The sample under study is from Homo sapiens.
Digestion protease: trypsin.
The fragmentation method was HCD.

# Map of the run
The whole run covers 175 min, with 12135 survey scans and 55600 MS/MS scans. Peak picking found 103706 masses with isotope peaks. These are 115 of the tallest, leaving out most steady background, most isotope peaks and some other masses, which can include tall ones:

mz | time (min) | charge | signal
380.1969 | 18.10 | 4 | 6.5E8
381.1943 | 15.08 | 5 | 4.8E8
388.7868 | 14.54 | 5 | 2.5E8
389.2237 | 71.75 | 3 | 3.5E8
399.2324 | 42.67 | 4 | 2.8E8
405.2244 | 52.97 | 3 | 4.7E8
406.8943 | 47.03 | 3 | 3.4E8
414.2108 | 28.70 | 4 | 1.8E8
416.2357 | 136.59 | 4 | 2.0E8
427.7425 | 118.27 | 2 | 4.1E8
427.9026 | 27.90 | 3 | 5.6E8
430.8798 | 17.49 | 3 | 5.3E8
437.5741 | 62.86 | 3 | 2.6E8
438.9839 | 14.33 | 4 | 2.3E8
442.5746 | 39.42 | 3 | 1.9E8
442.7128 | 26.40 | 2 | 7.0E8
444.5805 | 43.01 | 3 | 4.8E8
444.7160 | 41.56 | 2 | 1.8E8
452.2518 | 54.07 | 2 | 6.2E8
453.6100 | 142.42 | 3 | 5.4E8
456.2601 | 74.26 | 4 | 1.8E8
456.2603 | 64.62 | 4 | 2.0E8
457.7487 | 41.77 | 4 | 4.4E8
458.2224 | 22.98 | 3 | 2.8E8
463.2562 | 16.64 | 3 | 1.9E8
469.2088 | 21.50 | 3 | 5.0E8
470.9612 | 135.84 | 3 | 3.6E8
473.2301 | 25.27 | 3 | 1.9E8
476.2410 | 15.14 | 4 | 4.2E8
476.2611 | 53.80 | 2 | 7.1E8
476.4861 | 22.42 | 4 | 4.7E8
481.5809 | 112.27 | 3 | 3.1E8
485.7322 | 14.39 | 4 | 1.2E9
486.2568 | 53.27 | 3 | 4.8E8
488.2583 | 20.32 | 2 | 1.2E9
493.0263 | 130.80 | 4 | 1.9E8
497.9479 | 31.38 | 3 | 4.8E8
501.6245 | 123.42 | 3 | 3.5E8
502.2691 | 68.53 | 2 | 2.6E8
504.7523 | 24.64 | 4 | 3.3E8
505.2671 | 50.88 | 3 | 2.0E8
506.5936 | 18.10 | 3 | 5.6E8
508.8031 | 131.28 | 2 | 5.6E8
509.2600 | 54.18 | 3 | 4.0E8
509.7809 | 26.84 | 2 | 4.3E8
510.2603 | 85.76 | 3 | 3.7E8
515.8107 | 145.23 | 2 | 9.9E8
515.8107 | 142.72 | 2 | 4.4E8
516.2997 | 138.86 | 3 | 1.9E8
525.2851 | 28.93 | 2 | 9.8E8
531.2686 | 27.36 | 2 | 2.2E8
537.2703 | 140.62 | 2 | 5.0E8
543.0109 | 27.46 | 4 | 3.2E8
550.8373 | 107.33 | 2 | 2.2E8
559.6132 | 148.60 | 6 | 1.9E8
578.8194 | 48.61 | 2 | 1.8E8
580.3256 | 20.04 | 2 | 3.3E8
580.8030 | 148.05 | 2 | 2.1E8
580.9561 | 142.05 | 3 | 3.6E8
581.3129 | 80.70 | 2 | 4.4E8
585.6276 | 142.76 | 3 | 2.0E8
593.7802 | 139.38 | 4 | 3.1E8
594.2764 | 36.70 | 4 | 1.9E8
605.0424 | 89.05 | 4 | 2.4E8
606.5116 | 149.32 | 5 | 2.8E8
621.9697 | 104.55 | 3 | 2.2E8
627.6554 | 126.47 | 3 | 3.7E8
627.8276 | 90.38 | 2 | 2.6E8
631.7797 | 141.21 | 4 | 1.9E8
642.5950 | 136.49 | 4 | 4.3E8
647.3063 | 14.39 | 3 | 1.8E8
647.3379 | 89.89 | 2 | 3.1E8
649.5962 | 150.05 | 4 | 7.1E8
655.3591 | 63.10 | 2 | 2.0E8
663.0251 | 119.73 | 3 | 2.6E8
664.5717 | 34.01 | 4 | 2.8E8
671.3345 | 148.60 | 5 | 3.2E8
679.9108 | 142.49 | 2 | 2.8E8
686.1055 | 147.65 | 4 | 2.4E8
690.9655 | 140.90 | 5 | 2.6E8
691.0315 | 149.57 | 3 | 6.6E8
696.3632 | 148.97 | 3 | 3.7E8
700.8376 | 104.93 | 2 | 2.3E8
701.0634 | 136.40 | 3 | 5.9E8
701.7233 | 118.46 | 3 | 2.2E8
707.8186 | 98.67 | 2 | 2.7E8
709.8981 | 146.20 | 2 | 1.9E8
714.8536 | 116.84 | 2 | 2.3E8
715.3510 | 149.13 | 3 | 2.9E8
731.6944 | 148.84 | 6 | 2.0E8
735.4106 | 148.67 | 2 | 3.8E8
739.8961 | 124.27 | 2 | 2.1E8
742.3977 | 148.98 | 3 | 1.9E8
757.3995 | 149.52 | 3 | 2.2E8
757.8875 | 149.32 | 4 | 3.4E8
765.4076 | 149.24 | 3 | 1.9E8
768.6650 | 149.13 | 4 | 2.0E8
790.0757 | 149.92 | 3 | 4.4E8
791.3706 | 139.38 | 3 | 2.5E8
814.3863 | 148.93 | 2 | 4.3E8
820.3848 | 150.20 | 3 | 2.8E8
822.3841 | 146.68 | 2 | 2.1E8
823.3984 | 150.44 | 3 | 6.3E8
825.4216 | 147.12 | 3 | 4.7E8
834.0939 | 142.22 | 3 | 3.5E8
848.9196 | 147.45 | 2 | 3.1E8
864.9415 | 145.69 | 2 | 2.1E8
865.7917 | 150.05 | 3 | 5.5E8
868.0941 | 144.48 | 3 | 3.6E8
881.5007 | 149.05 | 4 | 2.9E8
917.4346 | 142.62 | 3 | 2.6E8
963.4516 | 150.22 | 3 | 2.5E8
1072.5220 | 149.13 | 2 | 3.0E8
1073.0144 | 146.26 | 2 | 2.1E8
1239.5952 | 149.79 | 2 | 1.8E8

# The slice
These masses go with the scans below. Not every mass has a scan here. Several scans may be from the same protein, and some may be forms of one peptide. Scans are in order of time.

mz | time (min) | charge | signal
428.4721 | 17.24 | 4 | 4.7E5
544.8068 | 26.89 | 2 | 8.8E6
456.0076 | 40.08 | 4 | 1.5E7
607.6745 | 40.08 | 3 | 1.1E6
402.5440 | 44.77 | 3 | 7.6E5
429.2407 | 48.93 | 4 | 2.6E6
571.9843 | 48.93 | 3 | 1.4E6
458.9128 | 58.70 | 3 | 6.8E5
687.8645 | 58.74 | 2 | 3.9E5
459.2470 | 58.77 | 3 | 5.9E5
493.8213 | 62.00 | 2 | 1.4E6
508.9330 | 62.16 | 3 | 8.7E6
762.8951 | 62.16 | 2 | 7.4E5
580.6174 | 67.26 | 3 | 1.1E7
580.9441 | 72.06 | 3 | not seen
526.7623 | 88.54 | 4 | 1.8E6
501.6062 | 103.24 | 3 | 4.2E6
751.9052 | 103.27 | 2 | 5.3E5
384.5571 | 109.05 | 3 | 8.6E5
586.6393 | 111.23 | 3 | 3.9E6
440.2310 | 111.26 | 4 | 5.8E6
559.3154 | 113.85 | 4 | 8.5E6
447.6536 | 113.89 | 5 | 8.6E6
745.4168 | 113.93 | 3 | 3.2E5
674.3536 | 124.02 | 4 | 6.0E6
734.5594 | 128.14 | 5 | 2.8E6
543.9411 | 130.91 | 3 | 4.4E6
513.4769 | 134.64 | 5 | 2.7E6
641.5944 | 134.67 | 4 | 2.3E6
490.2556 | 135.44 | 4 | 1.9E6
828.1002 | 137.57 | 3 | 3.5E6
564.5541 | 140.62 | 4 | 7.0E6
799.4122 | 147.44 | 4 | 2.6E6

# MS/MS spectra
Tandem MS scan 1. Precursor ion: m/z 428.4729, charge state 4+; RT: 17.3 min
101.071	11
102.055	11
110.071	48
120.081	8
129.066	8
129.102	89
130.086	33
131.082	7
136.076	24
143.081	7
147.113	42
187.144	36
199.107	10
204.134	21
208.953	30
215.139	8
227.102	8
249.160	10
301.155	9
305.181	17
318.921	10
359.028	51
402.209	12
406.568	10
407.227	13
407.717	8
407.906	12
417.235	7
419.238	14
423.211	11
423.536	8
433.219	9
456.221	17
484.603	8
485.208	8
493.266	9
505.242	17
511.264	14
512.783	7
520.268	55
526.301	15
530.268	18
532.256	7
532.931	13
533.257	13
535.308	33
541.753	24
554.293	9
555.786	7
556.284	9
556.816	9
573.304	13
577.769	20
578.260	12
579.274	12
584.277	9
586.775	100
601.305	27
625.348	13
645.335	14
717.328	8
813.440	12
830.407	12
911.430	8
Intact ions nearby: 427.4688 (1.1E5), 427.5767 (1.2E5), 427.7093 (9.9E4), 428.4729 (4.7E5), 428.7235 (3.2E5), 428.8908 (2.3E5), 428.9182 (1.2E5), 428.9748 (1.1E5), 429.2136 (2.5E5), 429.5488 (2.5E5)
Peptide: SRSAQAAPEPRFEHK
Posterior probability: 90%
Protein: WASH complex subunit 2A (WASHC2A, Q641Q2) (or a close relative)
Annotation:
* 129.102 = y1-H2O
* 520.268 = y8++
* 110.071 = Imm-H
* 147.113 = y1
* 130.086 = y1-NH3
* 601.305 = b6
* 530.268 = b5
* 511.264 = y8-H2O++
* 402.209 = b4
* 813.440 = y6
* 102.055 = Imm-E
* 101.071 = Imm-Q
* 301.155 = b6++
* 433.219 = internal RFE
* 556.284 = y9++ isotope
* 584.277 = b6-NH3
* 120.081 = Imm-F
* 555.786 = y9++

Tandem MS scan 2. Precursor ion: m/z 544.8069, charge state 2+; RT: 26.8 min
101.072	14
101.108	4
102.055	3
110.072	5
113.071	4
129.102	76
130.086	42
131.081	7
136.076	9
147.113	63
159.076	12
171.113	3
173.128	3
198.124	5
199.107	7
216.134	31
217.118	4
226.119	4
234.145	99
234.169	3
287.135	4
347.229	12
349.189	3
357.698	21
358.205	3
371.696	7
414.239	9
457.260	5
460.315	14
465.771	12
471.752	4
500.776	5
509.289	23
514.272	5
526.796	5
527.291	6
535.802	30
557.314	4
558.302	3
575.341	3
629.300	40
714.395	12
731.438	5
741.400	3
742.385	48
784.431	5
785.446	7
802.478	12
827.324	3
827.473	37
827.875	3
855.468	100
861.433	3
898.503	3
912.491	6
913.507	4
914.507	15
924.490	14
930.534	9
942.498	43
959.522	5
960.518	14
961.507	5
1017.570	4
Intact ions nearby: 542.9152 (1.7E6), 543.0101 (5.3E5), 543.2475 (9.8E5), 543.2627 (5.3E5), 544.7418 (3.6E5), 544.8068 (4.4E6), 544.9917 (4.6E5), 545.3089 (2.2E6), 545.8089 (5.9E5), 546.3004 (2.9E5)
Peptide: ASQARDLLSK
Posterior probability: 99%
Protein: Mitogen-activated protein kinase 10 (MAPK10, P53779) (or a close relative)
Annotation:
* 855.468 = b8
* 234.145 = y2
* 129.102 = y1-H2O
* 147.113 = y1
* 742.385 = b7
* 942.498 = b9
* 130.086 = y1-NH3
* 629.300 = b6
* 827.473 = a8
* 216.134 = y2-H2O
* 535.802 = parent-H2O++
* 509.289 = y9++
* 914.507 = a9
* 460.315 = y4
* 924.490 = b9-H2O
* 101.072 = Imm-Q
* 802.478 = y7
* 347.229 = y3
* 465.771 = y8++
* 159.076 = b2
* 930.534 = y8
* 785.446 = y7-NH3
* 371.696 = b7++
* 131.081 = a2
* 731.438 = y6
* 514.272 = b5
* 457.260 = y8-NH3++
* 500.776 = y9-NH3++
* 217.118 = y2-NH3
* 101.108 = Imm-K
* 913.507 = y8-NH3
* 1017.570 = y9
* 471.752 = b9++
* 287.135 = b3
* 575.341 = y5

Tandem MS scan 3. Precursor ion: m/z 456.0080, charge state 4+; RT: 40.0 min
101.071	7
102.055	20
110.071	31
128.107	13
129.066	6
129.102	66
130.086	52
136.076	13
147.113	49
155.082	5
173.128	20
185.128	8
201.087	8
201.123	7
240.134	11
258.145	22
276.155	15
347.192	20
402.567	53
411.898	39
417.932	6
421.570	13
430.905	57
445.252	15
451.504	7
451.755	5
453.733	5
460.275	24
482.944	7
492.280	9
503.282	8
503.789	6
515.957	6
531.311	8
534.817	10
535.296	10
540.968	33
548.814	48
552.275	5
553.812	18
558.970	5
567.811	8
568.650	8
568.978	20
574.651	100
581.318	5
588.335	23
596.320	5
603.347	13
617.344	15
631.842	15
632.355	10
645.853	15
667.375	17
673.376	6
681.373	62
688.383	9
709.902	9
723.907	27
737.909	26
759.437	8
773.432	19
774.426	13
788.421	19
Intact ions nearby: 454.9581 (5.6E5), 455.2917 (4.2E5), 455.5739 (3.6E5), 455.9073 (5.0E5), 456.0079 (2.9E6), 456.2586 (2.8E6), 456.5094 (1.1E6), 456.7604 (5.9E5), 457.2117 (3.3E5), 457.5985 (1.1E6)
Peptide: VTGLNRRELGHGALAEK
Posterior probability: 99%
Protein: Polyribonucleotide nucleotidyltransferase 1, mitochondrial (PNPT1, Q8TCS8)
Annotation:
* 574.651 = y16+++
* 129.102 = y1-H2O
* 681.373 = b13++
* 430.905 = b12+++
* 130.086 = y1-NH3
* 147.113 = y1
* 548.814 = b10++
* 411.898 = b11+++
* 540.968 = y15+++
* 110.071 = Imm-H
* 737.909 = b14++
* 460.275 = y4
* 588.335 = y6
* 258.145 = b3
* 102.055 = Imm-E
* 347.192 = y3
* 173.128 = a2
* 773.432 = b15++
* 276.155 = y2
* 645.853 = b12++
* 617.344 = b11++
* 240.134 = b3-H2O
* 492.280 = b14+++
* 201.087 = internal AE
* 531.311 = y5
* 185.128 = internal AL
* 201.123 = b2
* 101.071 = internal GA-CO
* 451.504 = parent-H2O++++
* 129.066 = internal GA
* 515.957 = b15+++
* 451.755 = parent-NH3++++
* 558.970 = b16+++

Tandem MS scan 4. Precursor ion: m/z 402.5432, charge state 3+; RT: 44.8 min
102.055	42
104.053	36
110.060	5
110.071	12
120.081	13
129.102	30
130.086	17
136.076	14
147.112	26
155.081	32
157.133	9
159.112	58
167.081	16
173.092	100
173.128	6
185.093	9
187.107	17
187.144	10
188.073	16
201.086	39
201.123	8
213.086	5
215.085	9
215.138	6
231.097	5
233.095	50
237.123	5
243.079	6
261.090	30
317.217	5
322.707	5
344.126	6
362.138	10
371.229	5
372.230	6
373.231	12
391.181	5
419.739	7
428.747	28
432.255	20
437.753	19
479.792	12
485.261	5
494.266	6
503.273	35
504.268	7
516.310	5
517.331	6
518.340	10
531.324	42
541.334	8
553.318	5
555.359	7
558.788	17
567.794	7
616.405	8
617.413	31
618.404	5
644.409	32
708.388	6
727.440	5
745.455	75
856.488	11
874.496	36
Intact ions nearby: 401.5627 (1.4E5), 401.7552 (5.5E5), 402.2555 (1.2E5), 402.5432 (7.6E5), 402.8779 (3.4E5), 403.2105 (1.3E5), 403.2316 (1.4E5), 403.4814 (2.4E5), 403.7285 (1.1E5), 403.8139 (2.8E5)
Peptide: AEMETLVREK
Posterior probability: 99%
Protein: Dihydropyrimidinase-related protein 5 (DPYSL5, Q9BPU6)
Annotation:
* 173.092 = a2
* 745.455 = y6
* 233.095 = internal EM-CO
* 531.324 = y4
* 102.055 = Imm-E
* 201.086 = b2
* 104.053 = Imm-M
* 874.496 = y7
* 503.273 = y8++
* 644.409 = y5
* 129.102 = y1-H2O
* 261.090 = internal EM
* 428.747 = y7-H2O++
* 147.112 = y1
* 432.255 = y3
* 437.753 = y7++
* 558.788 = y9-H2O++
* 130.086 = y1-NH3
* 373.231 = y6++
* 856.488 = y7-H2O
* 362.138 = internal MET
* 187.144 = internal TL-CO
* 567.794 = y9++
* 344.126 = internal MET-H2O
* 494.266 = y8-H2O++
* 243.079 = internal EM-H2O
* 215.138 = internal TL
* 213.086 = internal ET-H2O
* 727.440 = y6-H2O
* 322.707 = y5++
* 231.097 = internal ET

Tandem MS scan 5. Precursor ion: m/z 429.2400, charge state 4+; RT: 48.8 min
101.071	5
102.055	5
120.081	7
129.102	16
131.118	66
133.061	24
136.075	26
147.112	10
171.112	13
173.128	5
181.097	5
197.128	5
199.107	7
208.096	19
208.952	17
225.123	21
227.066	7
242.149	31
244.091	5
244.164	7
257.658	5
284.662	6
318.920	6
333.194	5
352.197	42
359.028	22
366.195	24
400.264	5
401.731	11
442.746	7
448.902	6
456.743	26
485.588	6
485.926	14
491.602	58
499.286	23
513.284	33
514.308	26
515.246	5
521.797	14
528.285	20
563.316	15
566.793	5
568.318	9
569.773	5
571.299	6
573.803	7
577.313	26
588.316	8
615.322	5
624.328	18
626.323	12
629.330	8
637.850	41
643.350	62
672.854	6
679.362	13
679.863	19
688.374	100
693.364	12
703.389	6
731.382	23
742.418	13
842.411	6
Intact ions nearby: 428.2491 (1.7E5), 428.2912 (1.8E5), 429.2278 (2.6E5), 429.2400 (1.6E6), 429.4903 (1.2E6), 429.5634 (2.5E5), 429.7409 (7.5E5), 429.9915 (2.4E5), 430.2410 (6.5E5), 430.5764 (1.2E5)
Peptide: LQPTVRNYVENRPK
Posterior probability: 99%
Protein: Mitogen-activated protein kinase 10 (MAPK10, P53779) (or a close relative)
Annotation:
* 688.374 = y11++
* 643.350 = y5
* 491.602 = y12+++
* 637.850 = y10++
* 242.149 = b2
* 514.308 = y4
* 136.075 = Imm-Y
* 731.382 = internal PTVRNY
* 225.123 = b2-NH3
* 679.863 = y11-NH3++
* 129.102 = y1-H2O
* 742.418 = y6
* 679.362 = y11-H2O++
* 171.112 = internal PT-CO
* 626.323 = y5-NH3
* 147.112 = y1
* 568.318 = internal PTVRN
* 629.330 = y10-NH3++
* 588.316 = y9++
* 244.164 = y2
* 199.107 = internal PT
* 101.071 = Imm-Q
* 244.091 = internal EN
* 400.264 = y3
* 257.658 = y4++
* 102.055 = Imm-E
* 181.097 = internal PT-H2O

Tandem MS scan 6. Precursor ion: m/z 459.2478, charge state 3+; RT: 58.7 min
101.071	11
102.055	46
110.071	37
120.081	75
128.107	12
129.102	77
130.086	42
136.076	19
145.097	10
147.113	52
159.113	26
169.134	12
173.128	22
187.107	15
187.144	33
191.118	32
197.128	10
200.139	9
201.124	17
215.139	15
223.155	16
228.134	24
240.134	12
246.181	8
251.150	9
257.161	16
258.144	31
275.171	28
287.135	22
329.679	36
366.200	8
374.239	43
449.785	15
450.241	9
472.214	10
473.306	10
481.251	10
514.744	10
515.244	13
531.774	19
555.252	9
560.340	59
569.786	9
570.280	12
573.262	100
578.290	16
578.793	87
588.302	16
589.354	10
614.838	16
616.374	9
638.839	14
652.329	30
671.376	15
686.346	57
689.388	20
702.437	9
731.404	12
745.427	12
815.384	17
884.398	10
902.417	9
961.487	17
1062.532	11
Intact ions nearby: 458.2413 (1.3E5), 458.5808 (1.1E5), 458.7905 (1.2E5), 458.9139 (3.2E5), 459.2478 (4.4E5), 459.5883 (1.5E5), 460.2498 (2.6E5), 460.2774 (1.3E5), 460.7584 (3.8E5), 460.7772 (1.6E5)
Peptide: TAREDLESVVQK at M+1
Posterior probability: 99%
Protein: Rab proteins geranylgeranyltransferase component A 1 (CHM, P24386)
Annotation:
* 573.262 = b5
* 129.102 = y1-H2O
* 560.340 = y5
* 686.346 = b6
* 147.113 = y1
* 102.055 = Imm-E
* 374.239 = y3
* 130.086 = y1-NH3
* 258.144 = y2-NH3
* 275.171 = y2
* 287.135 = b5++
* 689.388 = y6
* 815.384 = b7
* 257.161 = y2-H2O
* 671.376 = y6-H2O
* 101.071 = Imm-Q
* 473.306 = y4
* 145.097 = a2
* 472.214 = internal ARED
* 902.417 = b8
* 450.241 = y8-H2O++
* 555.252 = b5-H2O

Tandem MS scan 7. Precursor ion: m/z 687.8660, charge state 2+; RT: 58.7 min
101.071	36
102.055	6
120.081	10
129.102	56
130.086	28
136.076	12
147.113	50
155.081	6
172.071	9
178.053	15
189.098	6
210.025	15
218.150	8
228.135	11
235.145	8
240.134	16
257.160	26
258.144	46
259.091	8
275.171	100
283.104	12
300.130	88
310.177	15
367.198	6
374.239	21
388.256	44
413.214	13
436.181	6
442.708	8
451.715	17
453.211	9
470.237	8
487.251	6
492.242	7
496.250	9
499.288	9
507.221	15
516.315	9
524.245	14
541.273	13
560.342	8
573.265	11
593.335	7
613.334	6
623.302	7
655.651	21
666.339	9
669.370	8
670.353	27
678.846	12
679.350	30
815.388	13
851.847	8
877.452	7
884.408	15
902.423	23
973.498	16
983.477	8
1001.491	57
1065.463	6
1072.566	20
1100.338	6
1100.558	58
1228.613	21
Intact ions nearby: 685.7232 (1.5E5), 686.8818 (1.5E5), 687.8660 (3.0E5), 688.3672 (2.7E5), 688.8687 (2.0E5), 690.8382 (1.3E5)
Peptide: TAREDLESVVQK
Posterior probability: 99%
Protein: Rab proteins geranylgeranyltransferase component A 1 (CHM, P24386)
Annotation:
* 275.171 = y2
* 1100.558 = b10
* 1001.491 = b9
* 129.102 = y1-H2O
* 147.113 = y1
* 258.144 = y2-NH3
* 101.071 = Imm-Q
* 679.350 = parent-NH3++
* 130.086 = y1-NH3
* 257.160 = y2-H2O
* 902.423 = b8
* 1228.613 = b11
* 374.239 = y3
* 1072.566 = a10
* 451.715 = b8++
* 973.498 = a9
* 884.408 = b8-H2O
* 815.388 = b7
* 228.135 = internal VQ
* 573.265 = b5
* 983.477 = b9-H2O
* 560.342 = y5
* 442.708 = b8-H2O++
* 492.242 = b9-H2O++
* 155.081 = b2-H2O
* 102.055 = Imm-E

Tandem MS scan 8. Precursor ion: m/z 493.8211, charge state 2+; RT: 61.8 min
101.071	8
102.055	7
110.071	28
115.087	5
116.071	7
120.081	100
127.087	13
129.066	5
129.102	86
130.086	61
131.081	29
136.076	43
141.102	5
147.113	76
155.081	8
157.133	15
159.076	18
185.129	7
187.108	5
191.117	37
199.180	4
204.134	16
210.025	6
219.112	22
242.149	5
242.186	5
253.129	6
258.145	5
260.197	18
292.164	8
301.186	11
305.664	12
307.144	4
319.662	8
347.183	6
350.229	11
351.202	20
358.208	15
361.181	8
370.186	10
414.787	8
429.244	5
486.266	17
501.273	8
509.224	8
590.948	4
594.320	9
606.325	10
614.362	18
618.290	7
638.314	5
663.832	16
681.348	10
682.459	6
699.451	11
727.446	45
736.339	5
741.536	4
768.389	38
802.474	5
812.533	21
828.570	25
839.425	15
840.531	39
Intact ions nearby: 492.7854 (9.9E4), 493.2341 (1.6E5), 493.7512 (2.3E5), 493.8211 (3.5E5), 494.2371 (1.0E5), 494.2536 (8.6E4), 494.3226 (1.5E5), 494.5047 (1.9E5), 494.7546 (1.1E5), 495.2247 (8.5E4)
Peptide: SASVRILIK
Posterior probability: 99%
Protein: Dihydropyrimidinase-related protein 5 (DPYSL5, Q9BPU6)
Annotation:
* 129.102 = y1-H2O
* 147.113 = y1
* 130.086 = y1-NH3
* 727.446 = b7
* 840.531 = b8
* 131.081 = a2
* 828.570 = y7
* 812.533 = a8
* 260.197 = y2
* 614.362 = b6
* 159.076 = b2
* 699.451 = a7
* 414.787 = y7++
* 501.273 = b5
* 258.145 = internal ASV
* 242.186 = y2-H2O
* 741.536 = y6

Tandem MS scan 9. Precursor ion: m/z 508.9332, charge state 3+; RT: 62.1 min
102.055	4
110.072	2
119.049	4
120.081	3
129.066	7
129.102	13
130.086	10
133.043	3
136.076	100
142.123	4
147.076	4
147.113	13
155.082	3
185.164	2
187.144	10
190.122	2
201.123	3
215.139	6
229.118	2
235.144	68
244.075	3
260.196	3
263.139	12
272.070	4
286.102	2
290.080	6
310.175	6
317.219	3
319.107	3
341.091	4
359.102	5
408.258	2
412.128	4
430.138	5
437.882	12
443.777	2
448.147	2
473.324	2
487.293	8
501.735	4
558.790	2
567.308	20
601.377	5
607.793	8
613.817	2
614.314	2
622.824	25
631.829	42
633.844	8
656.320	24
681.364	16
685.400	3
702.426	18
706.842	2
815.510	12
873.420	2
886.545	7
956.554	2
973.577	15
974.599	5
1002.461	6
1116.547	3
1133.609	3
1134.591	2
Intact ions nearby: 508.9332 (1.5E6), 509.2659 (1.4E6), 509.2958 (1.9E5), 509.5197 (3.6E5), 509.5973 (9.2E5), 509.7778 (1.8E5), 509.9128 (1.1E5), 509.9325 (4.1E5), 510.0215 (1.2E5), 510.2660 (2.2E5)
Peptide: YVEC[Carbamidomethyl]SALTQRGLK
Posterior probability: 99%
Protein: a variant or close relative of Cell division control protein 42 homolog (CDC42, P60953)
Annotation:
* 136.076 = Imm-Y
* 235.144 = a2
* 631.829 = y11++
* 622.824 = y11-H2O++
* 567.308 = y10++
* 702.426 = y6
* 681.364 = y12++
* 973.577 = y9
* 147.113 = y1
* 129.102 = y1-H2O
* 263.139 = b2
* 815.510 = y7
* 130.086 = y1-NH3
* 187.144 = internal LT-CO
* 487.293 = y9++
* 886.545 = y8
* 215.139 = internal LT
* 290.080 = internal EC[Carbamidomethyl]
* 601.377 = y5
* 272.070 = internal EC[Carbamidomethyl]-H2O
* 102.055 = Imm-E
* 201.123 = internal VE-CO
* 319.107 = internal C[Carbamidomethyl]SA
* 1133.609 = y10
* 685.400 = y6-NH3
* 317.219 = y3
* 133.043 = Imm-C(cam)
* 260.196 = y2
* 443.777 = y8++
* 558.790 = y10-NH3++
* 229.118 = internal VE
* 408.258 = y7++
* 473.324 = y4
* 448.147 = internal EC[Carbamidomethyl]SA
* 956.554 = y9-NH3

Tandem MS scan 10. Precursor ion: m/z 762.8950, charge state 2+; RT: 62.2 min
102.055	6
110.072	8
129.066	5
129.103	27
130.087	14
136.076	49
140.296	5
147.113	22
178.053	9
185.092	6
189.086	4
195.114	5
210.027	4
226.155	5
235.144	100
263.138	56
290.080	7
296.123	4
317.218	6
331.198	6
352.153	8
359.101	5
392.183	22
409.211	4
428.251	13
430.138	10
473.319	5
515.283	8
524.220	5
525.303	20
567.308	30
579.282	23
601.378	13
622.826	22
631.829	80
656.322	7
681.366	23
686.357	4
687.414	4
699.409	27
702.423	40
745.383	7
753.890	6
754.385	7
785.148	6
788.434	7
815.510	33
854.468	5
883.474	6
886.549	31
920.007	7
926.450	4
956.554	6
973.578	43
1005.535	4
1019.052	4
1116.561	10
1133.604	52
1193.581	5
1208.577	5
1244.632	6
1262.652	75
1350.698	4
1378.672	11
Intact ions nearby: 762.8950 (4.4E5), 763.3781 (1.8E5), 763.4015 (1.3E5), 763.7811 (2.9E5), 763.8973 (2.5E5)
The same neutral mass as scan 9, in a different charge state and at about the same time. Recurring here: that scan's y6, y7, y8, y9, y10, y10++, y11++ and y12++.
Peptide: YVEC[Carbamidomethyl]SALTQRGLK
Posterior probability: 99%
Protein: a variant or close relative of Cell division control protein 42 homolog (CDC42, P60953)
Annotation:
* 235.144 = a2
* 631.829 = y11++
* 1262.652 = y11
* 263.138 = b2
* 1133.604 = y10
* 136.076 = Imm-Y
* 973.578 = y9
* 702.423 = y6
* 815.510 = y7
* 886.549 = y8
* 567.308 = y10++
* 129.103 = y1-H2O
* 681.366 = y12++
* 392.183 = b3
* 622.826 = y11-H2O++
* 147.113 = y1
* 130.087 = y1-NH3
* 601.378 = y5
* 1378.672 = b12
* 754.385 = parent-NH3++
* 290.080 = internal EC[Carbamidomethyl]
* 102.055 = Imm-E
* 317.218 = y3
* 753.890 = parent-H2O++
* 956.554 = y9-NH3
* 1244.632 = y11-H2O
* 473.319 = y4
* 1208.577 = b10

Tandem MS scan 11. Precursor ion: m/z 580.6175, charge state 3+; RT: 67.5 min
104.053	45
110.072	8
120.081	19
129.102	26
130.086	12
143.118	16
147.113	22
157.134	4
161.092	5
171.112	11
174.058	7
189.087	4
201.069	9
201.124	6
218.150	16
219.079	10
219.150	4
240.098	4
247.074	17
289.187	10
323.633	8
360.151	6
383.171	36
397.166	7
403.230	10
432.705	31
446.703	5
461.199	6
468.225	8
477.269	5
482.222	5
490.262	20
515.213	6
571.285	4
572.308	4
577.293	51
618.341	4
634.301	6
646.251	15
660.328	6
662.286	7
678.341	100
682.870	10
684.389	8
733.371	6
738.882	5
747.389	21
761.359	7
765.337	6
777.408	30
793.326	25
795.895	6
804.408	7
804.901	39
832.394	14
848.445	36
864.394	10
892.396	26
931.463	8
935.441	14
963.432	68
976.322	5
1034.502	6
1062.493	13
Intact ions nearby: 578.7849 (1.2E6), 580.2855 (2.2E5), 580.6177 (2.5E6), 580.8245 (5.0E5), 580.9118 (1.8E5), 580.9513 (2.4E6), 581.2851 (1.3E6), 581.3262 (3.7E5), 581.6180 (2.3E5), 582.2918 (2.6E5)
Peptide: MDENRFVAVTSSNAAK
Posterior probability: 99%
Protein: Dihydropyrimidinase-related protein 5 (DPYSL5, Q9BPU6)
Annotation:
* 678.341 = y7
* 963.432 = b8
* 577.293 = y6
* 104.053 = Imm-M
* 804.901 = y15++
* 848.445 = y9
* 777.408 = y8
* 892.396 = b7
* 129.102 = y1-H2O
* 793.326 = b6
* 147.113 = y1
* 747.389 = y14++
* 490.262 = y5
* 120.081 = Imm-F
* 247.074 = b2
* 143.118 = internal VA-CO
* 218.150 = y2
* 935.441 = a8
* 1062.493 = b9
* 130.086 = y1-NH3
* 171.112 = internal VA
* 289.187 = y3
* 219.079 = a2
* 403.230 = y4
* 682.870 = y13++
* 323.633 = b5++
* 397.166 = b6++
* 360.151 = internal SSNA
* 660.328 = y7-H2O
* 1034.502 = a9
* 201.124 = y2-NH3
* 765.337 = a6
* 795.895 = y15-H2O++
* 446.703 = b7++
* 738.882 = y14-NH3++
* 482.222 = b8++
* 161.092 = internal TS-CO
* 189.087 = internal TS

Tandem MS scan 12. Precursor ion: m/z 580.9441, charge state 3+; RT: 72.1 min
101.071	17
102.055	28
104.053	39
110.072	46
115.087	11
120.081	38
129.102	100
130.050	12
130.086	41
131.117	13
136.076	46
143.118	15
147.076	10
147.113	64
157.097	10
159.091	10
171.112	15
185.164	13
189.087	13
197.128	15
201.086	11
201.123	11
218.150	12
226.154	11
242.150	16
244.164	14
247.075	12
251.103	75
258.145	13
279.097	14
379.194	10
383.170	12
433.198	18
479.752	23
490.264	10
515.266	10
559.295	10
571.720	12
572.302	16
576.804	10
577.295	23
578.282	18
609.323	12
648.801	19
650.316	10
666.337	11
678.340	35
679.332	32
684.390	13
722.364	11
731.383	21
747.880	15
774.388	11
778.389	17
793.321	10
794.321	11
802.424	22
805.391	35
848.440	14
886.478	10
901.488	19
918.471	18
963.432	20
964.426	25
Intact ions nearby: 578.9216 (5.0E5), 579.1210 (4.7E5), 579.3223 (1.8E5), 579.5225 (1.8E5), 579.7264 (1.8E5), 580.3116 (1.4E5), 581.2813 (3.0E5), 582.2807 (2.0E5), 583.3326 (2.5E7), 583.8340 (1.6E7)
Compared with scan 11, the neutral mass is about 0.98 Da heavier. The peaks in common include that scan's b2, y1, y2, y5, y6, y7 and y9. Moved by the same mass, divided by the ion's charge: that scan's b6 to 794.321, b8 to 964.426, y14++ to 747.880, y15++ to 805.391.
Peptide: MDEN[Deamidated]RFVAVTSSNAAK
Posterior probability: 90%
Protein: Dihydropyrimidinase-related protein 5 (DPYSL5, Q9BPU6)
Annotation:
* 129.102 = y1-H2O
* 147.113 = y1
* 130.086 = y1-NH3
* 104.053 = Imm-M
* 120.081 = Imm-F
* 805.391 = y15++
* 678.340 = y7
* 102.055 = Imm-E
* 964.426 = b8
* 577.295 = y6
* 747.880 = y14++
* 848.440 = y9
* 218.150 = y2
* 247.075 = b2
* 201.123 = y2-NH3
* 794.321 = b6
* 490.264 = y5

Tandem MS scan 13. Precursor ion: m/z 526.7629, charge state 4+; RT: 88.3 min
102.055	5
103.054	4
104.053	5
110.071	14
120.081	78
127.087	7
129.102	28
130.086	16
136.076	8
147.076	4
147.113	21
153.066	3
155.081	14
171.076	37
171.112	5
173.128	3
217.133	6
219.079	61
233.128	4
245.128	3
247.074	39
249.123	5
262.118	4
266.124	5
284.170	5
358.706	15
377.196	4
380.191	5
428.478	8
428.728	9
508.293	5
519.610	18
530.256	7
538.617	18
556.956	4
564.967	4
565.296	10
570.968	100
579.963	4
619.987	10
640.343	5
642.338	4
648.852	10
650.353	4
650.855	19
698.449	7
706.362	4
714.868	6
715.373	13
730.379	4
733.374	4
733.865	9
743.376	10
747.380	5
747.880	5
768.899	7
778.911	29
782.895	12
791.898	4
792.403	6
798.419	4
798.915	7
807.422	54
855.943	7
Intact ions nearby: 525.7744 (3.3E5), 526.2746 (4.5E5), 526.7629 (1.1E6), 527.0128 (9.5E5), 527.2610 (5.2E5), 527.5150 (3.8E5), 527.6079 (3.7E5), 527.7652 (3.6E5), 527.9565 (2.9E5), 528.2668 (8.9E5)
Peptide: DMFPGPYPRTPEERAAAAK
Posterior probability: 90%
Protein: NADH dehydrogenase [ubiquinone] 1 beta subcomplex subunit 8, mitochondrial (NDUFB8, O95169)
Annotation:
* 570.968 = y16+++
* 120.081 = Imm-F
* 219.079 = a2
* 807.422 = y15++
* 247.074 = b2
* 778.911 = y14++
* 129.102 = y1-H2O
* 147.113 = y1
* 519.610 = y14+++
* 538.617 = y15+++
* 130.086 = y1-NH3
* 358.706 = y7++
* 155.081 = internal PG
* 619.987 = y17+++
* 648.852 = y12++
* 428.728 = y16++++ isotope
* 428.478 = y16++++
* 136.076 = Imm-Y
* 798.915 = y15-NH3++
* 855.943 = y16++
* 127.087 = internal PG-CO
* 217.133 = internal FP-CO
* 640.343 = y12-NH3++
* 102.055 = Imm-E
* 104.053 = Imm-M
* 798.419 = y15-H2O++
* 730.379 = y13++
* 245.128 = internal FP

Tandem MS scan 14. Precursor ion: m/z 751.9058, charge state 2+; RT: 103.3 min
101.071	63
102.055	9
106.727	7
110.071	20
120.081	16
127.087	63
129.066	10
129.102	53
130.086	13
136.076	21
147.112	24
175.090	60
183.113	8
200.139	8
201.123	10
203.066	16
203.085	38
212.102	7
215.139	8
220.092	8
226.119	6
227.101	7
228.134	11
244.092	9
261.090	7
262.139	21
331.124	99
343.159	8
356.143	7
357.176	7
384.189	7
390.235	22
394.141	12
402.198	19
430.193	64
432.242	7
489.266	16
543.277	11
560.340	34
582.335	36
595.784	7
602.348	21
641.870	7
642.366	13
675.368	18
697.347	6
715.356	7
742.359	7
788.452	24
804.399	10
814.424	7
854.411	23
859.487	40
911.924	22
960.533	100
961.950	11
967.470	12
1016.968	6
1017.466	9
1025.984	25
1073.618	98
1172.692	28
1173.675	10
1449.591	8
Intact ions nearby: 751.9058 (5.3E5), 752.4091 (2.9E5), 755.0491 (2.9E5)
Peptide: SDQVITAIN[Deamidated]GIKDK
Posterior probability: 99%
Protein: Polyribonucleotide nucleotidyltransferase 1, mitochondrial (PNPT1, Q8TCS8)
Annotation:
* 960.533 = y9
* 331.124 = b3
* 1073.618 = y10
* 430.193 = b4
* 101.071 = Imm-Q
* 129.102 = y1-H2O
* 859.487 = y8
* 560.340 = y5
* 1172.692 = y11
* 147.112 = y1
* 788.452 = y7
* 390.235 = y3
* 262.139 = y2
* 402.198 = a4
* 675.368 = y6
* 203.066 = b2
* 642.366 = y12-NH3++
* 130.086 = y1-NH3
* 228.134 = internal QV
* 543.277 = b5
* 244.092 = internal DQ
* 343.159 = internal DQV
* 200.139 = internal QV-CO
* 215.139 = internal IT
* 641.870 = y12-H2O++
* 357.176 = internal AIN[Deamidated]G
* 715.356 = b7
* 697.347 = b7-H2O

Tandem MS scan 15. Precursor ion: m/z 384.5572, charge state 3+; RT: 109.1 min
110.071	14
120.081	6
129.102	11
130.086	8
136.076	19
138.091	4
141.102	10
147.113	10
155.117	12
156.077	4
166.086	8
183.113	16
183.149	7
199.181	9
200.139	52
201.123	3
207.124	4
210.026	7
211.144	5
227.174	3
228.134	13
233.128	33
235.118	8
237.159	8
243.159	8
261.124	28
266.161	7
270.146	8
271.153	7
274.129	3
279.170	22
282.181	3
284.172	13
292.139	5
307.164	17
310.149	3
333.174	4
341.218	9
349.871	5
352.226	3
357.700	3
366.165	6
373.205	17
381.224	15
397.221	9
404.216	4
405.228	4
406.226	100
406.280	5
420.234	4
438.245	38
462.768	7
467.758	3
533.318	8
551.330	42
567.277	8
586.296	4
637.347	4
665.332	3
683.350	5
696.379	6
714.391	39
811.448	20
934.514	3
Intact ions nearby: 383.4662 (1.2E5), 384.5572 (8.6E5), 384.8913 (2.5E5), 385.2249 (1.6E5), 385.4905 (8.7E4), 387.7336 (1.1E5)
Peptide: NLLPYLGPHK
Posterior probability: 99%
Protein: Ras GTPase-activating protein 2 (RASA2, Q15283)
Annotation:
* 406.226 = y7++
* 200.139 = a2
* 551.330 = y5
* 714.391 = y6
* 438.245 = y4
* 233.128 = internal PY-CO
* 261.124 = internal PY
* 811.448 = y7
* 136.076 = Imm-Y
* 381.224 = y3
* 110.071 = Imm-H
* 228.134 = b2
* 284.172 = y2
* 129.102 = y1-H2O
* 147.113 = y1
* 341.218 = b3
* 199.181 = internal LL-CO
* 235.118 = internal PH
* 130.086 = y1-NH3
* 266.161 = y2-H2O
* 462.768 = y8++
* 271.153 = y7+++
* 183.149 = internal LP-CO
* 292.139 = internal GPH
* 211.144 = internal LP
* 207.124 = internal PH-CO
* 420.234 = y4-H2O
* 227.174 = internal LL
* 357.700 = y6++

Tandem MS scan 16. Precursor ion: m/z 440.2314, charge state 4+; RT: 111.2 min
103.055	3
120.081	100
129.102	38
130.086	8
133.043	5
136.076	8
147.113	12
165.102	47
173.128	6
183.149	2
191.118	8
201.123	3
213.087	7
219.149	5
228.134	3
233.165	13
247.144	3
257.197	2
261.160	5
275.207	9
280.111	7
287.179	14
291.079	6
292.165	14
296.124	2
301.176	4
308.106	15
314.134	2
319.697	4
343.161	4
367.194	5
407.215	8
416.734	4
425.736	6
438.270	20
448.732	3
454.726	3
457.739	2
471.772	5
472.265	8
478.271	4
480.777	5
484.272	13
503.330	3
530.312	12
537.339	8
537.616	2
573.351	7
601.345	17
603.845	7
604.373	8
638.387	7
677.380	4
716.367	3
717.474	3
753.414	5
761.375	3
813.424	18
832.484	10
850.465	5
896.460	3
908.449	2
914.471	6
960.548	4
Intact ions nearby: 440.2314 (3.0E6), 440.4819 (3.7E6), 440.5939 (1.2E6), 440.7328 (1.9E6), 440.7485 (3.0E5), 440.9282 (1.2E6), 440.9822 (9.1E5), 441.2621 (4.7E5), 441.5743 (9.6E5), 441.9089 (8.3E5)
Peptide: FC[Carbamidomethyl]PLRSFPDTVYKK
Posterior probability: 99%
Protein: Dihydropyrimidinase-related protein 5 (DPYSL5, Q9BPU6)
Annotation:
* 120.081 = Imm-F
* 129.102 = y1-H2O
* 438.270 = y3
* 601.345 = internal PLRSF
* 308.106 = b2
* 292.165 = internal YK
* 484.272 = y12+++
* 147.113 = y1
* 275.207 = y2
* 136.076 = Imm-Y
* 537.339 = y4
* 130.086 = y1-NH3
* 638.387 = y5
* 280.111 = a2
* 213.087 = internal PD
* 173.128 = internal TV-CO
* 425.736 = y7++
* 753.414 = y6
* 850.465 = y7
* 133.043 = Imm-C(cam)
* 319.697 = y5++
* 677.380 = y11++
* 416.734 = y7-H2O++
* 761.375 = b6
* 454.726 = b7++
* 201.123 = internal TV
* 537.616 = y13+++
* 908.449 = b7
* 314.134 = internal PDT
* 257.197 = y2-H2O
* 296.124 = internal PDT-H2O

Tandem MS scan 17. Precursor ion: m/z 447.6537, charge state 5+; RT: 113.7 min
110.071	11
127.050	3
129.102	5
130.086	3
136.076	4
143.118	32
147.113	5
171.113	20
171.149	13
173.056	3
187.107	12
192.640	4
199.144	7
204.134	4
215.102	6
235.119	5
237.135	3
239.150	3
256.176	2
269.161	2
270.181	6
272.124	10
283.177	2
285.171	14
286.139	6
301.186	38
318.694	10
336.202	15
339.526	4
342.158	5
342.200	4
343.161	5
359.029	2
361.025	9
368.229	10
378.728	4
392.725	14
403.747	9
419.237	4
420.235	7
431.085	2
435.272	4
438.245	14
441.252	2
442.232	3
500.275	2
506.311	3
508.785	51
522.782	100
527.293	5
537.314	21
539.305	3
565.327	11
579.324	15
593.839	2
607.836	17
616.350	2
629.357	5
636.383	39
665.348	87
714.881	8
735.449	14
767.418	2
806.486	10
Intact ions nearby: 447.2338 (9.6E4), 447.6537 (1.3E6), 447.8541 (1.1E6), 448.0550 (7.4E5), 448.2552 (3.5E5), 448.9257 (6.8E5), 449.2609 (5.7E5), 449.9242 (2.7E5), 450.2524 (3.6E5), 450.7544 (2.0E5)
Peptide: VRGVDRTPYLGDVAVVVHPGK
Posterior probability: 99%
Protein: Dihydropyrimidinase-related protein 5 (DPYSL5, Q9BPU6)
Annotation:
* 522.782 = b9++
* 665.348 = b12++
* 636.383 = y6
* 301.186 = y3
* 143.118 = internal LG-CO
* 537.314 = y5
* 171.113 = internal LG
* 607.836 = b11++
* 336.202 = internal VVH
* 579.324 = b10++
* 438.245 = y4
* 735.449 = y7
* 392.725 = b7++
* 171.149 = internal VV-CO
* 187.107 = y2-NH3
* 110.071 = Imm-H
* 272.124 = internal GVD
* 368.229 = y7++
* 806.486 = y8
* 318.694 = y6++
* 403.747 = y8++
* 714.881 = b13++
* 199.144 = internal VV
* 420.235 = y4-H2O
* 286.139 = internal LGD
* 270.181 = internal VAV
* 215.102 = internal VD
* 527.293 = b5
* 235.119 = internal HP
* 129.102 = y1-H2O
* 343.161 = internal GDVA
* 147.113 = y1
* 136.076 = Imm-Y
* 204.134 = y2
* 435.272 = internal VVVH
* 342.200 = b6++
* 173.056 = internal GD
* 237.135 = internal VH
* 239.150 = b2-NH3
* 130.086 = y1-NH3
* 539.305 = y11++
* 269.161 = y5++
* 441.252 = b8++
* 283.177 = y3-H2O
* 767.418 = b7-NH3
* 256.176 = b2

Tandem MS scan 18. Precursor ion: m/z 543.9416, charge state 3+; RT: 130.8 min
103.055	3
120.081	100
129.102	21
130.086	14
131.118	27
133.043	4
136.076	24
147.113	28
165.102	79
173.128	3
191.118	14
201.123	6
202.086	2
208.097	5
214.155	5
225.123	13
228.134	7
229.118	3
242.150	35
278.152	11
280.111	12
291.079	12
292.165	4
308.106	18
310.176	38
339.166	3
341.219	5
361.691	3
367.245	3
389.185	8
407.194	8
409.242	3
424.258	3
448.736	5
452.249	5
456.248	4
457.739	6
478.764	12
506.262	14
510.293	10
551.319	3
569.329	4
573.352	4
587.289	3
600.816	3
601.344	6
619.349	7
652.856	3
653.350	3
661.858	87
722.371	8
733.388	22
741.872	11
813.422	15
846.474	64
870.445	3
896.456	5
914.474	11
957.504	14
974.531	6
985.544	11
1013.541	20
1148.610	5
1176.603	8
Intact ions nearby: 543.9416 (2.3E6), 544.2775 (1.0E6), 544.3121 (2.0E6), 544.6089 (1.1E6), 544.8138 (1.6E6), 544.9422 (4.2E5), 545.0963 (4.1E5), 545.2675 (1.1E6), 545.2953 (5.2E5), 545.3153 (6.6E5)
Against scan 16, the neutral mass is about 128.09 Da lighter. The peaks in common include scan 16's b2 and y1. Shifted by that mass, divided by the ion's charge: that scan's y3 to 310.176 (y2 here), y4 to 409.242 (y3 here), y5 to 510.293 (y4 here), y7 to 722.371 (y6 here), y7++ to 361.691 (y6++ here).
Peptide: FC[Carbamidomethyl]PLRSFPDTVYK
Posterior probability: 99%
Protein: Dihydropyrimidinase-related protein 5 (DPYSL5, Q9BPU6)
Annotation:
* 120.081 = Imm-F
* 661.858 = y11++
* 310.176 = y2
* 147.113 = y1
* 136.076 = Imm-Y
* 129.102 = y1-H2O
* 308.106 = b2
* 130.086 = y1-NH3
* 280.111 = a2
* 741.872 = y12++
* 510.293 = y4
* 722.371 = y6
* 601.344 = internal PLRSF
* 292.165 = y2-H2O
* 133.043 = Imm-C(cam)
* 361.691 = y6++
* 653.350 = y11-NH3++
* 652.856 = y11-H2O++
* 409.242 = y3
* 367.245 = internal PLR
Probably co-isolated: LQLNIVEMK, charge 2, m/z 544.31; its peaks: b2 242.150, y2 278.152, y3 407.194, y4 506.262, y5 619.349, y6 733.388, y7 846.474, y8 974.531

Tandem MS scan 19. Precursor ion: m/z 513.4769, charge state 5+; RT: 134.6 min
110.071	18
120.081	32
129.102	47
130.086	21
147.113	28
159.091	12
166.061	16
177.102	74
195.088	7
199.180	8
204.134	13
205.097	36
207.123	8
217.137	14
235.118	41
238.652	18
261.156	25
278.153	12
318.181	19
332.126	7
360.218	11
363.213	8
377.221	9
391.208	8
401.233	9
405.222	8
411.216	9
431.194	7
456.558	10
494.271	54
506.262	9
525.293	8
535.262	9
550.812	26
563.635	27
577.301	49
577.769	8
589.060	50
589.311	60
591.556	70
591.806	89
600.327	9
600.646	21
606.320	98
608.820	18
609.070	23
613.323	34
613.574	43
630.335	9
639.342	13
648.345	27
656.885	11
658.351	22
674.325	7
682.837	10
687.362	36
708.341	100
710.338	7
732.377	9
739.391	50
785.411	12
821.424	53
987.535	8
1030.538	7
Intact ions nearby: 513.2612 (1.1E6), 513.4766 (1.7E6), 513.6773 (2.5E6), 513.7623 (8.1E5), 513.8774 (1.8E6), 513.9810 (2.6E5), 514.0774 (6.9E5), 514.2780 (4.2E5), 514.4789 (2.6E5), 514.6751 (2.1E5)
Peptide: IPHGVSGVQDRMSVIWERGVVGGK
Posterior probability: 99%
Protein: Dihydropyrimidinase-related protein 5 (DPYSL5, Q9BPU6)
Annotation:
* 606.320 = y16+++
* 494.271 = y9++
* 739.391 = y21+++
* 129.102 = y1-H2O
* 687.362 = y19+++
* 147.113 = y1
* 648.345 = b7
* 563.635 = y15+++
* 550.812 = y10++
* 261.156 = y3
* 658.351 = y18+++
* 130.086 = y1-NH3
* 110.071 = Imm-H
* 639.342 = y17+++
* 204.134 = y2
* 159.091 = Imm-W
* 682.837 = b13++
* 732.377 = b14++
* 630.335 = b7-H2O
* 535.262 = internal PHGVSG
* 401.233 = y8++
* 525.293 = y14+++
* 987.535 = y9
* 391.208 = internal PHGV
* 405.222 = b4
* 674.325 = b13-NH3++
* 1030.538 = y19++
Probably co-isolated: GFIMAEVMK, charge 2, m/z 513.26; its peaks: b2 205.097, y2 278.153, b3 318.181, y3 377.221, y4 506.262, y5 577.301, y6 708.341, y7 821.424

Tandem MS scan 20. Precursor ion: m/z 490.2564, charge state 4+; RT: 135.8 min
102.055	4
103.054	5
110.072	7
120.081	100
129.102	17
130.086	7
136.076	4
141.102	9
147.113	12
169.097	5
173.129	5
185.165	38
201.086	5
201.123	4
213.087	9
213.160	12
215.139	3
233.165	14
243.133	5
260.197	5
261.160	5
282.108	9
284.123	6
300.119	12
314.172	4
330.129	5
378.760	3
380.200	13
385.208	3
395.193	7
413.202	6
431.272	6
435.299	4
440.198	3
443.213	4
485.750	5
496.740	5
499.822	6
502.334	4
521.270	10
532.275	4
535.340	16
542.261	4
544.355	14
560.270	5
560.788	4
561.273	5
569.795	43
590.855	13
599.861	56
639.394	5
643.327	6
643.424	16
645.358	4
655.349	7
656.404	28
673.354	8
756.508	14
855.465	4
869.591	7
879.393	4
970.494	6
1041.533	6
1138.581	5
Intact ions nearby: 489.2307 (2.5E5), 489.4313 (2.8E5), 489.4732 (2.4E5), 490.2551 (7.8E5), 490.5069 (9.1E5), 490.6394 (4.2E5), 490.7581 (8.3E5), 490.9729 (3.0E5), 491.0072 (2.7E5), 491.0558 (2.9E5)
Peptide: LFPDSLFPADSEHNKLK
Posterior probability: 99%
Protein: Mitogen-activated protein kinase 10 (MAPK10, P53779)
Annotation:
* 120.081 = Imm-F
* 569.795 = y10++
* 129.102 = y1-H2O
* 233.165 = a2
* 380.200 = y10+++
* 147.113 = y1
* 300.119 = internal PDS
* 521.270 = y9++
* 282.108 = internal PDS-H2O
* 141.102 = internal PA-CO
* 213.087 = internal PD
* 673.354 = b6
* 655.349 = b6-H2O
* 130.086 = y1-NH3
* 110.072 = Imm-H
* 970.494 = y8
* 1041.533 = y9
* 284.123 = internal PAD
* 643.327 = y11++
* 413.202 = internal PDSL
* 169.097 = internal PA
* 173.129 = internal SL-CO
* 485.750 = y8++
* 639.394 = y5
* 1138.581 = y10
* 261.160 = b2
* 560.270 = b5
* 260.197 = y2
* 102.055 = Imm-E
* 542.261 = b5-H2O
* 560.788 = y10-H2O++
* 855.465 = y7
* 645.358 = a6
* 532.275 = a5
* 502.334 = y4
* 201.123 = internal SL

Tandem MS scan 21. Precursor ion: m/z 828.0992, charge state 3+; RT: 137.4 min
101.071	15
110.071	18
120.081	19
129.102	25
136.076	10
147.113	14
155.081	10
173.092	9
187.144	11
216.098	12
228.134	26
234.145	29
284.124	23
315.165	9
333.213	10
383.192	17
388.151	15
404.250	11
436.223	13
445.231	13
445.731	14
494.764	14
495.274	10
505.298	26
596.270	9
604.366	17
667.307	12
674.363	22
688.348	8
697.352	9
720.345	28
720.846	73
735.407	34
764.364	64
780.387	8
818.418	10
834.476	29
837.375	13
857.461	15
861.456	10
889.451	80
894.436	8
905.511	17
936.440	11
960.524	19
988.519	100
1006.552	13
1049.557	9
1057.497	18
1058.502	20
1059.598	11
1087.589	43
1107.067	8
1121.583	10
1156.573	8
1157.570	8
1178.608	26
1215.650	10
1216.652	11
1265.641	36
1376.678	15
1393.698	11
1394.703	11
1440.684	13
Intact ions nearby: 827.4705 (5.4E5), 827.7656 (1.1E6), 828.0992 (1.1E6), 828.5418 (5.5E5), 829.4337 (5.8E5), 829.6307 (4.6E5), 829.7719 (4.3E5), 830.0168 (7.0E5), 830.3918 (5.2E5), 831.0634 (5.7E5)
Peptide: LARFADGSAVVQSGDTAVMVTAVSK at M+2
Posterior probability: 99%
Protein: Polyribonucleotide nucleotidyltransferase 1, mitochondrial (PNPT1, Q8TCS8)
Annotation:
* 988.519 = b10
* 889.451 = b9
* 1087.589 = b11
* 1265.641 = y13
* 735.407 = y7
* 834.476 = y8
* 234.145 = y2
* 228.134 = internal VQ
* 505.298 = y5
* 1178.608 = y12
* 129.102 = y1-H2O
* 674.363 = b6
* 960.524 = a10
* 120.081 = Imm-F
* 604.366 = y6
* 905.511 = y9
* 101.071 = Imm-Q
* 1376.678 = y14-NH3
* 147.113 = y1
* 494.764 = b10++
* 445.731 = b9++ isotope
* 1006.552 = y10
* 445.231 = b9++
* 436.223 = b9-H2O++
* 216.098 = internal QS
* 404.250 = y4
* 1059.598 = a11
* 1394.703 = y14 isotope
* 1393.698 = y14
* 1216.652 = b12 isotope
* 861.456 = a9
* 155.081 = internal TA-H2O
* 1121.583 = y11
* 333.213 = y3
* 1215.650 = b12
* 818.418 = b8
* 495.274 = y10-NH3++
* 173.092 = internal TA
* 697.352 = y14++
* 315.165 = internal VQS
* 688.348 = y14-H2O++

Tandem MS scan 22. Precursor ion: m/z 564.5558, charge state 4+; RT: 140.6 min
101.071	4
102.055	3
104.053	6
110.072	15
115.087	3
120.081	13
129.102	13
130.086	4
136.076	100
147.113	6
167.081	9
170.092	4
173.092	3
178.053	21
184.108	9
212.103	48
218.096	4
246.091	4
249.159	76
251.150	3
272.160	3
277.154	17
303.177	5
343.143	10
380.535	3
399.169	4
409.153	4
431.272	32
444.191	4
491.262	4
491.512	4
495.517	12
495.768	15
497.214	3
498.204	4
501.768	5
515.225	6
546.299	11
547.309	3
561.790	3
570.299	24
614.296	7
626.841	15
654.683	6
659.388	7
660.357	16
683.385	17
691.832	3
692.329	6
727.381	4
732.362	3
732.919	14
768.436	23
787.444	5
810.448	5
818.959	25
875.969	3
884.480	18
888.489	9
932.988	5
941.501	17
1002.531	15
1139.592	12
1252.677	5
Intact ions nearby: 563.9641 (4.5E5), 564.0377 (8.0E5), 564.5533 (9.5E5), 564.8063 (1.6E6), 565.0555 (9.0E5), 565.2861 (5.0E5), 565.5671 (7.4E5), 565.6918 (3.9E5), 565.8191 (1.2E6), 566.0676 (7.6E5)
Peptide: LYPNMTAVLLHNTQLDQRK
Posterior probability: 99%
Protein: Polyribonucleotide nucleotidyltransferase 1, mitochondrial (PNPT1, Q8TCS8)
Annotation:
* 136.076 = Imm-Y
* 249.159 = a2
* 212.103 = internal PN
* 431.272 = y3
* 818.959 = y14++
* 570.299 = y9++
* 768.436 = y13++
* 884.480 = y15++
* 277.154 = b2
* 941.501 = y16++
* 683.385 = y11++
* 660.357 = y17+++
* 495.768 = y17++++ isotope
* 626.841 = y10++
* 110.072 = Imm-H
* 1002.531 = y8
* 732.919 = y12++
* 129.102 = y1-H2O
* 495.517 = y17++++
* 1139.592 = y9
* 546.299 = y4
* 343.143 = internal PNM
* 184.108 = internal PN-CO
* 888.489 = y7
* 614.296 = internal PNMTAV
* 659.388 = y5
* 515.225 = internal PNMTA
* 104.053 = Imm-M
* 147.113 = y1
* 1252.677 = y10
* 501.768 = y8++
* 810.448 = y14-NH3++
* 787.444 = y6
* 932.988 = y16-NH3++
* 218.096 = internal NM-CO
* 246.091 = internal NM
* 444.191 = internal PNMT
* 101.071 = Imm-Q
* 130.086 = y1-NH3
* 561.790 = y9-NH3++
* 875.969 = y15-NH3++
* 380.535 = y9+++
* 173.092 = internal TA
* 272.160 = internal TAV
* 251.150 = internal LH

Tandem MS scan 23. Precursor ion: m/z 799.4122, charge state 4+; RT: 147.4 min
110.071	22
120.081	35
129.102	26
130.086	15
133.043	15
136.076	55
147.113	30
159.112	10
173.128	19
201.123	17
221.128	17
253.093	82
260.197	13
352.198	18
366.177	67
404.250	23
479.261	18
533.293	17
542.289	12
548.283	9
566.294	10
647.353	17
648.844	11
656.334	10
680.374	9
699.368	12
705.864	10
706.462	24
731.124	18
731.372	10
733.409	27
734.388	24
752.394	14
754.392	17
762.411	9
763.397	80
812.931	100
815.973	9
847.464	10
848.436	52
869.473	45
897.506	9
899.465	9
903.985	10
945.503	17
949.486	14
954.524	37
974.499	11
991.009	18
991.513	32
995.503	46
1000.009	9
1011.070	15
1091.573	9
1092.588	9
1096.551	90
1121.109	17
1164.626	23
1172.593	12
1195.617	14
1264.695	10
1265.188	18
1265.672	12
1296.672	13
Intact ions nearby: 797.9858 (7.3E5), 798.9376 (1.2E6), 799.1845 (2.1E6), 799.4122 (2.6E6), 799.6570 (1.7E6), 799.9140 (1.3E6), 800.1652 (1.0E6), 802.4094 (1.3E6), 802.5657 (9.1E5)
Peptide: TLHGSALFQRGQTQVLC[Carbamidomethyl]TVTFDSLESGIK at M+1
Posterior probability: 99%
Protein: Polyribonucleotide nucleotidyltransferase 1, mitochondrial (PNPT1, Q8TCS8)
Annotation:
* 812.931 = b15++
* 1096.551 = y10
* 763.397 = b14++
* 848.436 = y8
* 995.503 = y9
* 869.473 = b16++
* 120.081 = Imm-F
* 991.513 = b18-H2O++ isotope
* 147.113 = y1
* 733.409 = y7
* 129.102 = y1-H2O
* 404.250 = y4
* 110.071 = Imm-H
* 173.128 = internal TV-CO
* 991.009 = b18-H2O++
* 352.198 = b3
* 201.123 = internal TV
* 533.293 = y5
* 754.392 = b14-H2O++
* 130.086 = y1-NH3
* 133.043 = Imm-C(cam)
* 949.486 = b17++
* 1195.617 = y11
* 260.197 = y2
* 1296.672 = b12
* 699.368 = b13++
* 542.289 = b15+++
* 648.844 = b12++
* 159.112 = y3++
* 1000.009 = b18++
* 680.374 = b7

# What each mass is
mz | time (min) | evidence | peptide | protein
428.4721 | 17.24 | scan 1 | SRSAQAAPEPRFEHK | WASHC2A (or a close relative)
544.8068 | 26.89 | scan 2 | ASQARDLLSK | MAPK10 (or a close relative)
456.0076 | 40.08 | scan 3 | VTGLNRRELGHGALAEK | PNPT1
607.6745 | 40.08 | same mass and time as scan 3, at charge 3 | VTGLNRRELGHGALAEK | PNPT1
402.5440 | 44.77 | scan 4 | AEMETLVREK | DPYSL5
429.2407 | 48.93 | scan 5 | LQPTVRNYVENRPK | MAPK10 (or a close relative)
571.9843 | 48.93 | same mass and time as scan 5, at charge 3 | LQPTVRNYVENRPK | MAPK10 (or a close relative)
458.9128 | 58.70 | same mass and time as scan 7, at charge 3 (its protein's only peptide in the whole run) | TAREDLESVVQK | CHM (rests on one peptide)
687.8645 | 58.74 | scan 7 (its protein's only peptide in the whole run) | TAREDLESVVQK | CHM (rests on one peptide)
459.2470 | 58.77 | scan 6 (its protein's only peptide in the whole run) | TAREDLESVVQK at M+1 | CHM (rests on one peptide)
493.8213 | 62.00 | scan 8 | SASVRILIK | DPYSL5
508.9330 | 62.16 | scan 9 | YVEC[Carbamidomethyl]SALTQRGLK | a variant or close relative of CDC42
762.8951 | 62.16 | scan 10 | YVEC[Carbamidomethyl]SALTQRGLK | a variant or close relative of CDC42
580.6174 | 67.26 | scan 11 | MDENRFVAVTSSNAAK | DPYSL5
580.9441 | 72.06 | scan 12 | MDEN[Deamidated]RFVAVTSSNAAK | DPYSL5
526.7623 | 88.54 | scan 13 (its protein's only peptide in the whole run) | DMFPGPYPRTPEERAAAAK | NDUFB8 (rests on one peptide)
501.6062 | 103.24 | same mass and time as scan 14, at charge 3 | SDQVITAIN[Deamidated]GIKDK | PNPT1
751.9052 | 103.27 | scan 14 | SDQVITAIN[Deamidated]GIKDK | PNPT1
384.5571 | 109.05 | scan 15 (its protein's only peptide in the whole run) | NLLPYLGPHK | RASA2 (rests on one peptide)
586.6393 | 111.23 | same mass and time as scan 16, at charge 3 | FC[Carbamidomethyl]PLRSFPDTVYKK | DPYSL5
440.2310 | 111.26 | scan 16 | FC[Carbamidomethyl]PLRSFPDTVYKK | DPYSL5
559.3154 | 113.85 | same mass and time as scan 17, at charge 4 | VRGVDRTPYLGDVAVVVHPGK | DPYSL5
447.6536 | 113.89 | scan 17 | VRGVDRTPYLGDVAVVVHPGK | DPYSL5
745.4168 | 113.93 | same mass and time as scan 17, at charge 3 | VRGVDRTPYLGDVAVVVHPGK | DPYSL5
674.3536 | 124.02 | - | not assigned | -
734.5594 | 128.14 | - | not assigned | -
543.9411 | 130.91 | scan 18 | FC[Carbamidomethyl]PLRSFPDTVYK | DPYSL5
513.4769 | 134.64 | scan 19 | IPHGVSGVQDRMSVIWERGVVGGK | DPYSL5
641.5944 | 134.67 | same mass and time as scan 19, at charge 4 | IPHGVSGVQDRMSVIWERGVVGGK | DPYSL5
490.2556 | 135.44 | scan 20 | LFPDSLFPADSEHNKLK | MAPK10
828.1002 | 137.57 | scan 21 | LARFADGSAVVQSGDTAVMVTAVSK at M+2 | PNPT1
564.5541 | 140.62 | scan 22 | LYPNMTAVLLHNTQLDQRK | PNPT1
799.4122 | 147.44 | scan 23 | TLHGSALFQRGQTQVLC[Carbamidomethyl]TVTFDSLESGIK at M+1 | PNPT1

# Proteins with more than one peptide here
- Scans 2, 5 and 20: 3 peptides of Mitogen-activated protein kinase 10 (MAPK10, P53779). These scans cover residues 290-303 and 312-338 of its 464 residues. 2 of the peptides could also come from a close relative.
- Scans 3, 14, 21, 22 and 23: 5 peptides of Polyribonucleotide nucleotidyltransferase 1, mitochondrial (PNPT1, Q8TCS8). These scans cover residues 63-87, 379-421, 440-456 and 698-716 of its 783 residues.
- Scans 4, 8, 11, 12, 16, 17, 18 and 19: 7 peptides of Dihydropyrimidinase-related protein 5 (DPYSL5, Q9BPU6). These scans cover residues 5-13, 143-152, 344-383, 461-474 and 484-504 of its 564 residues.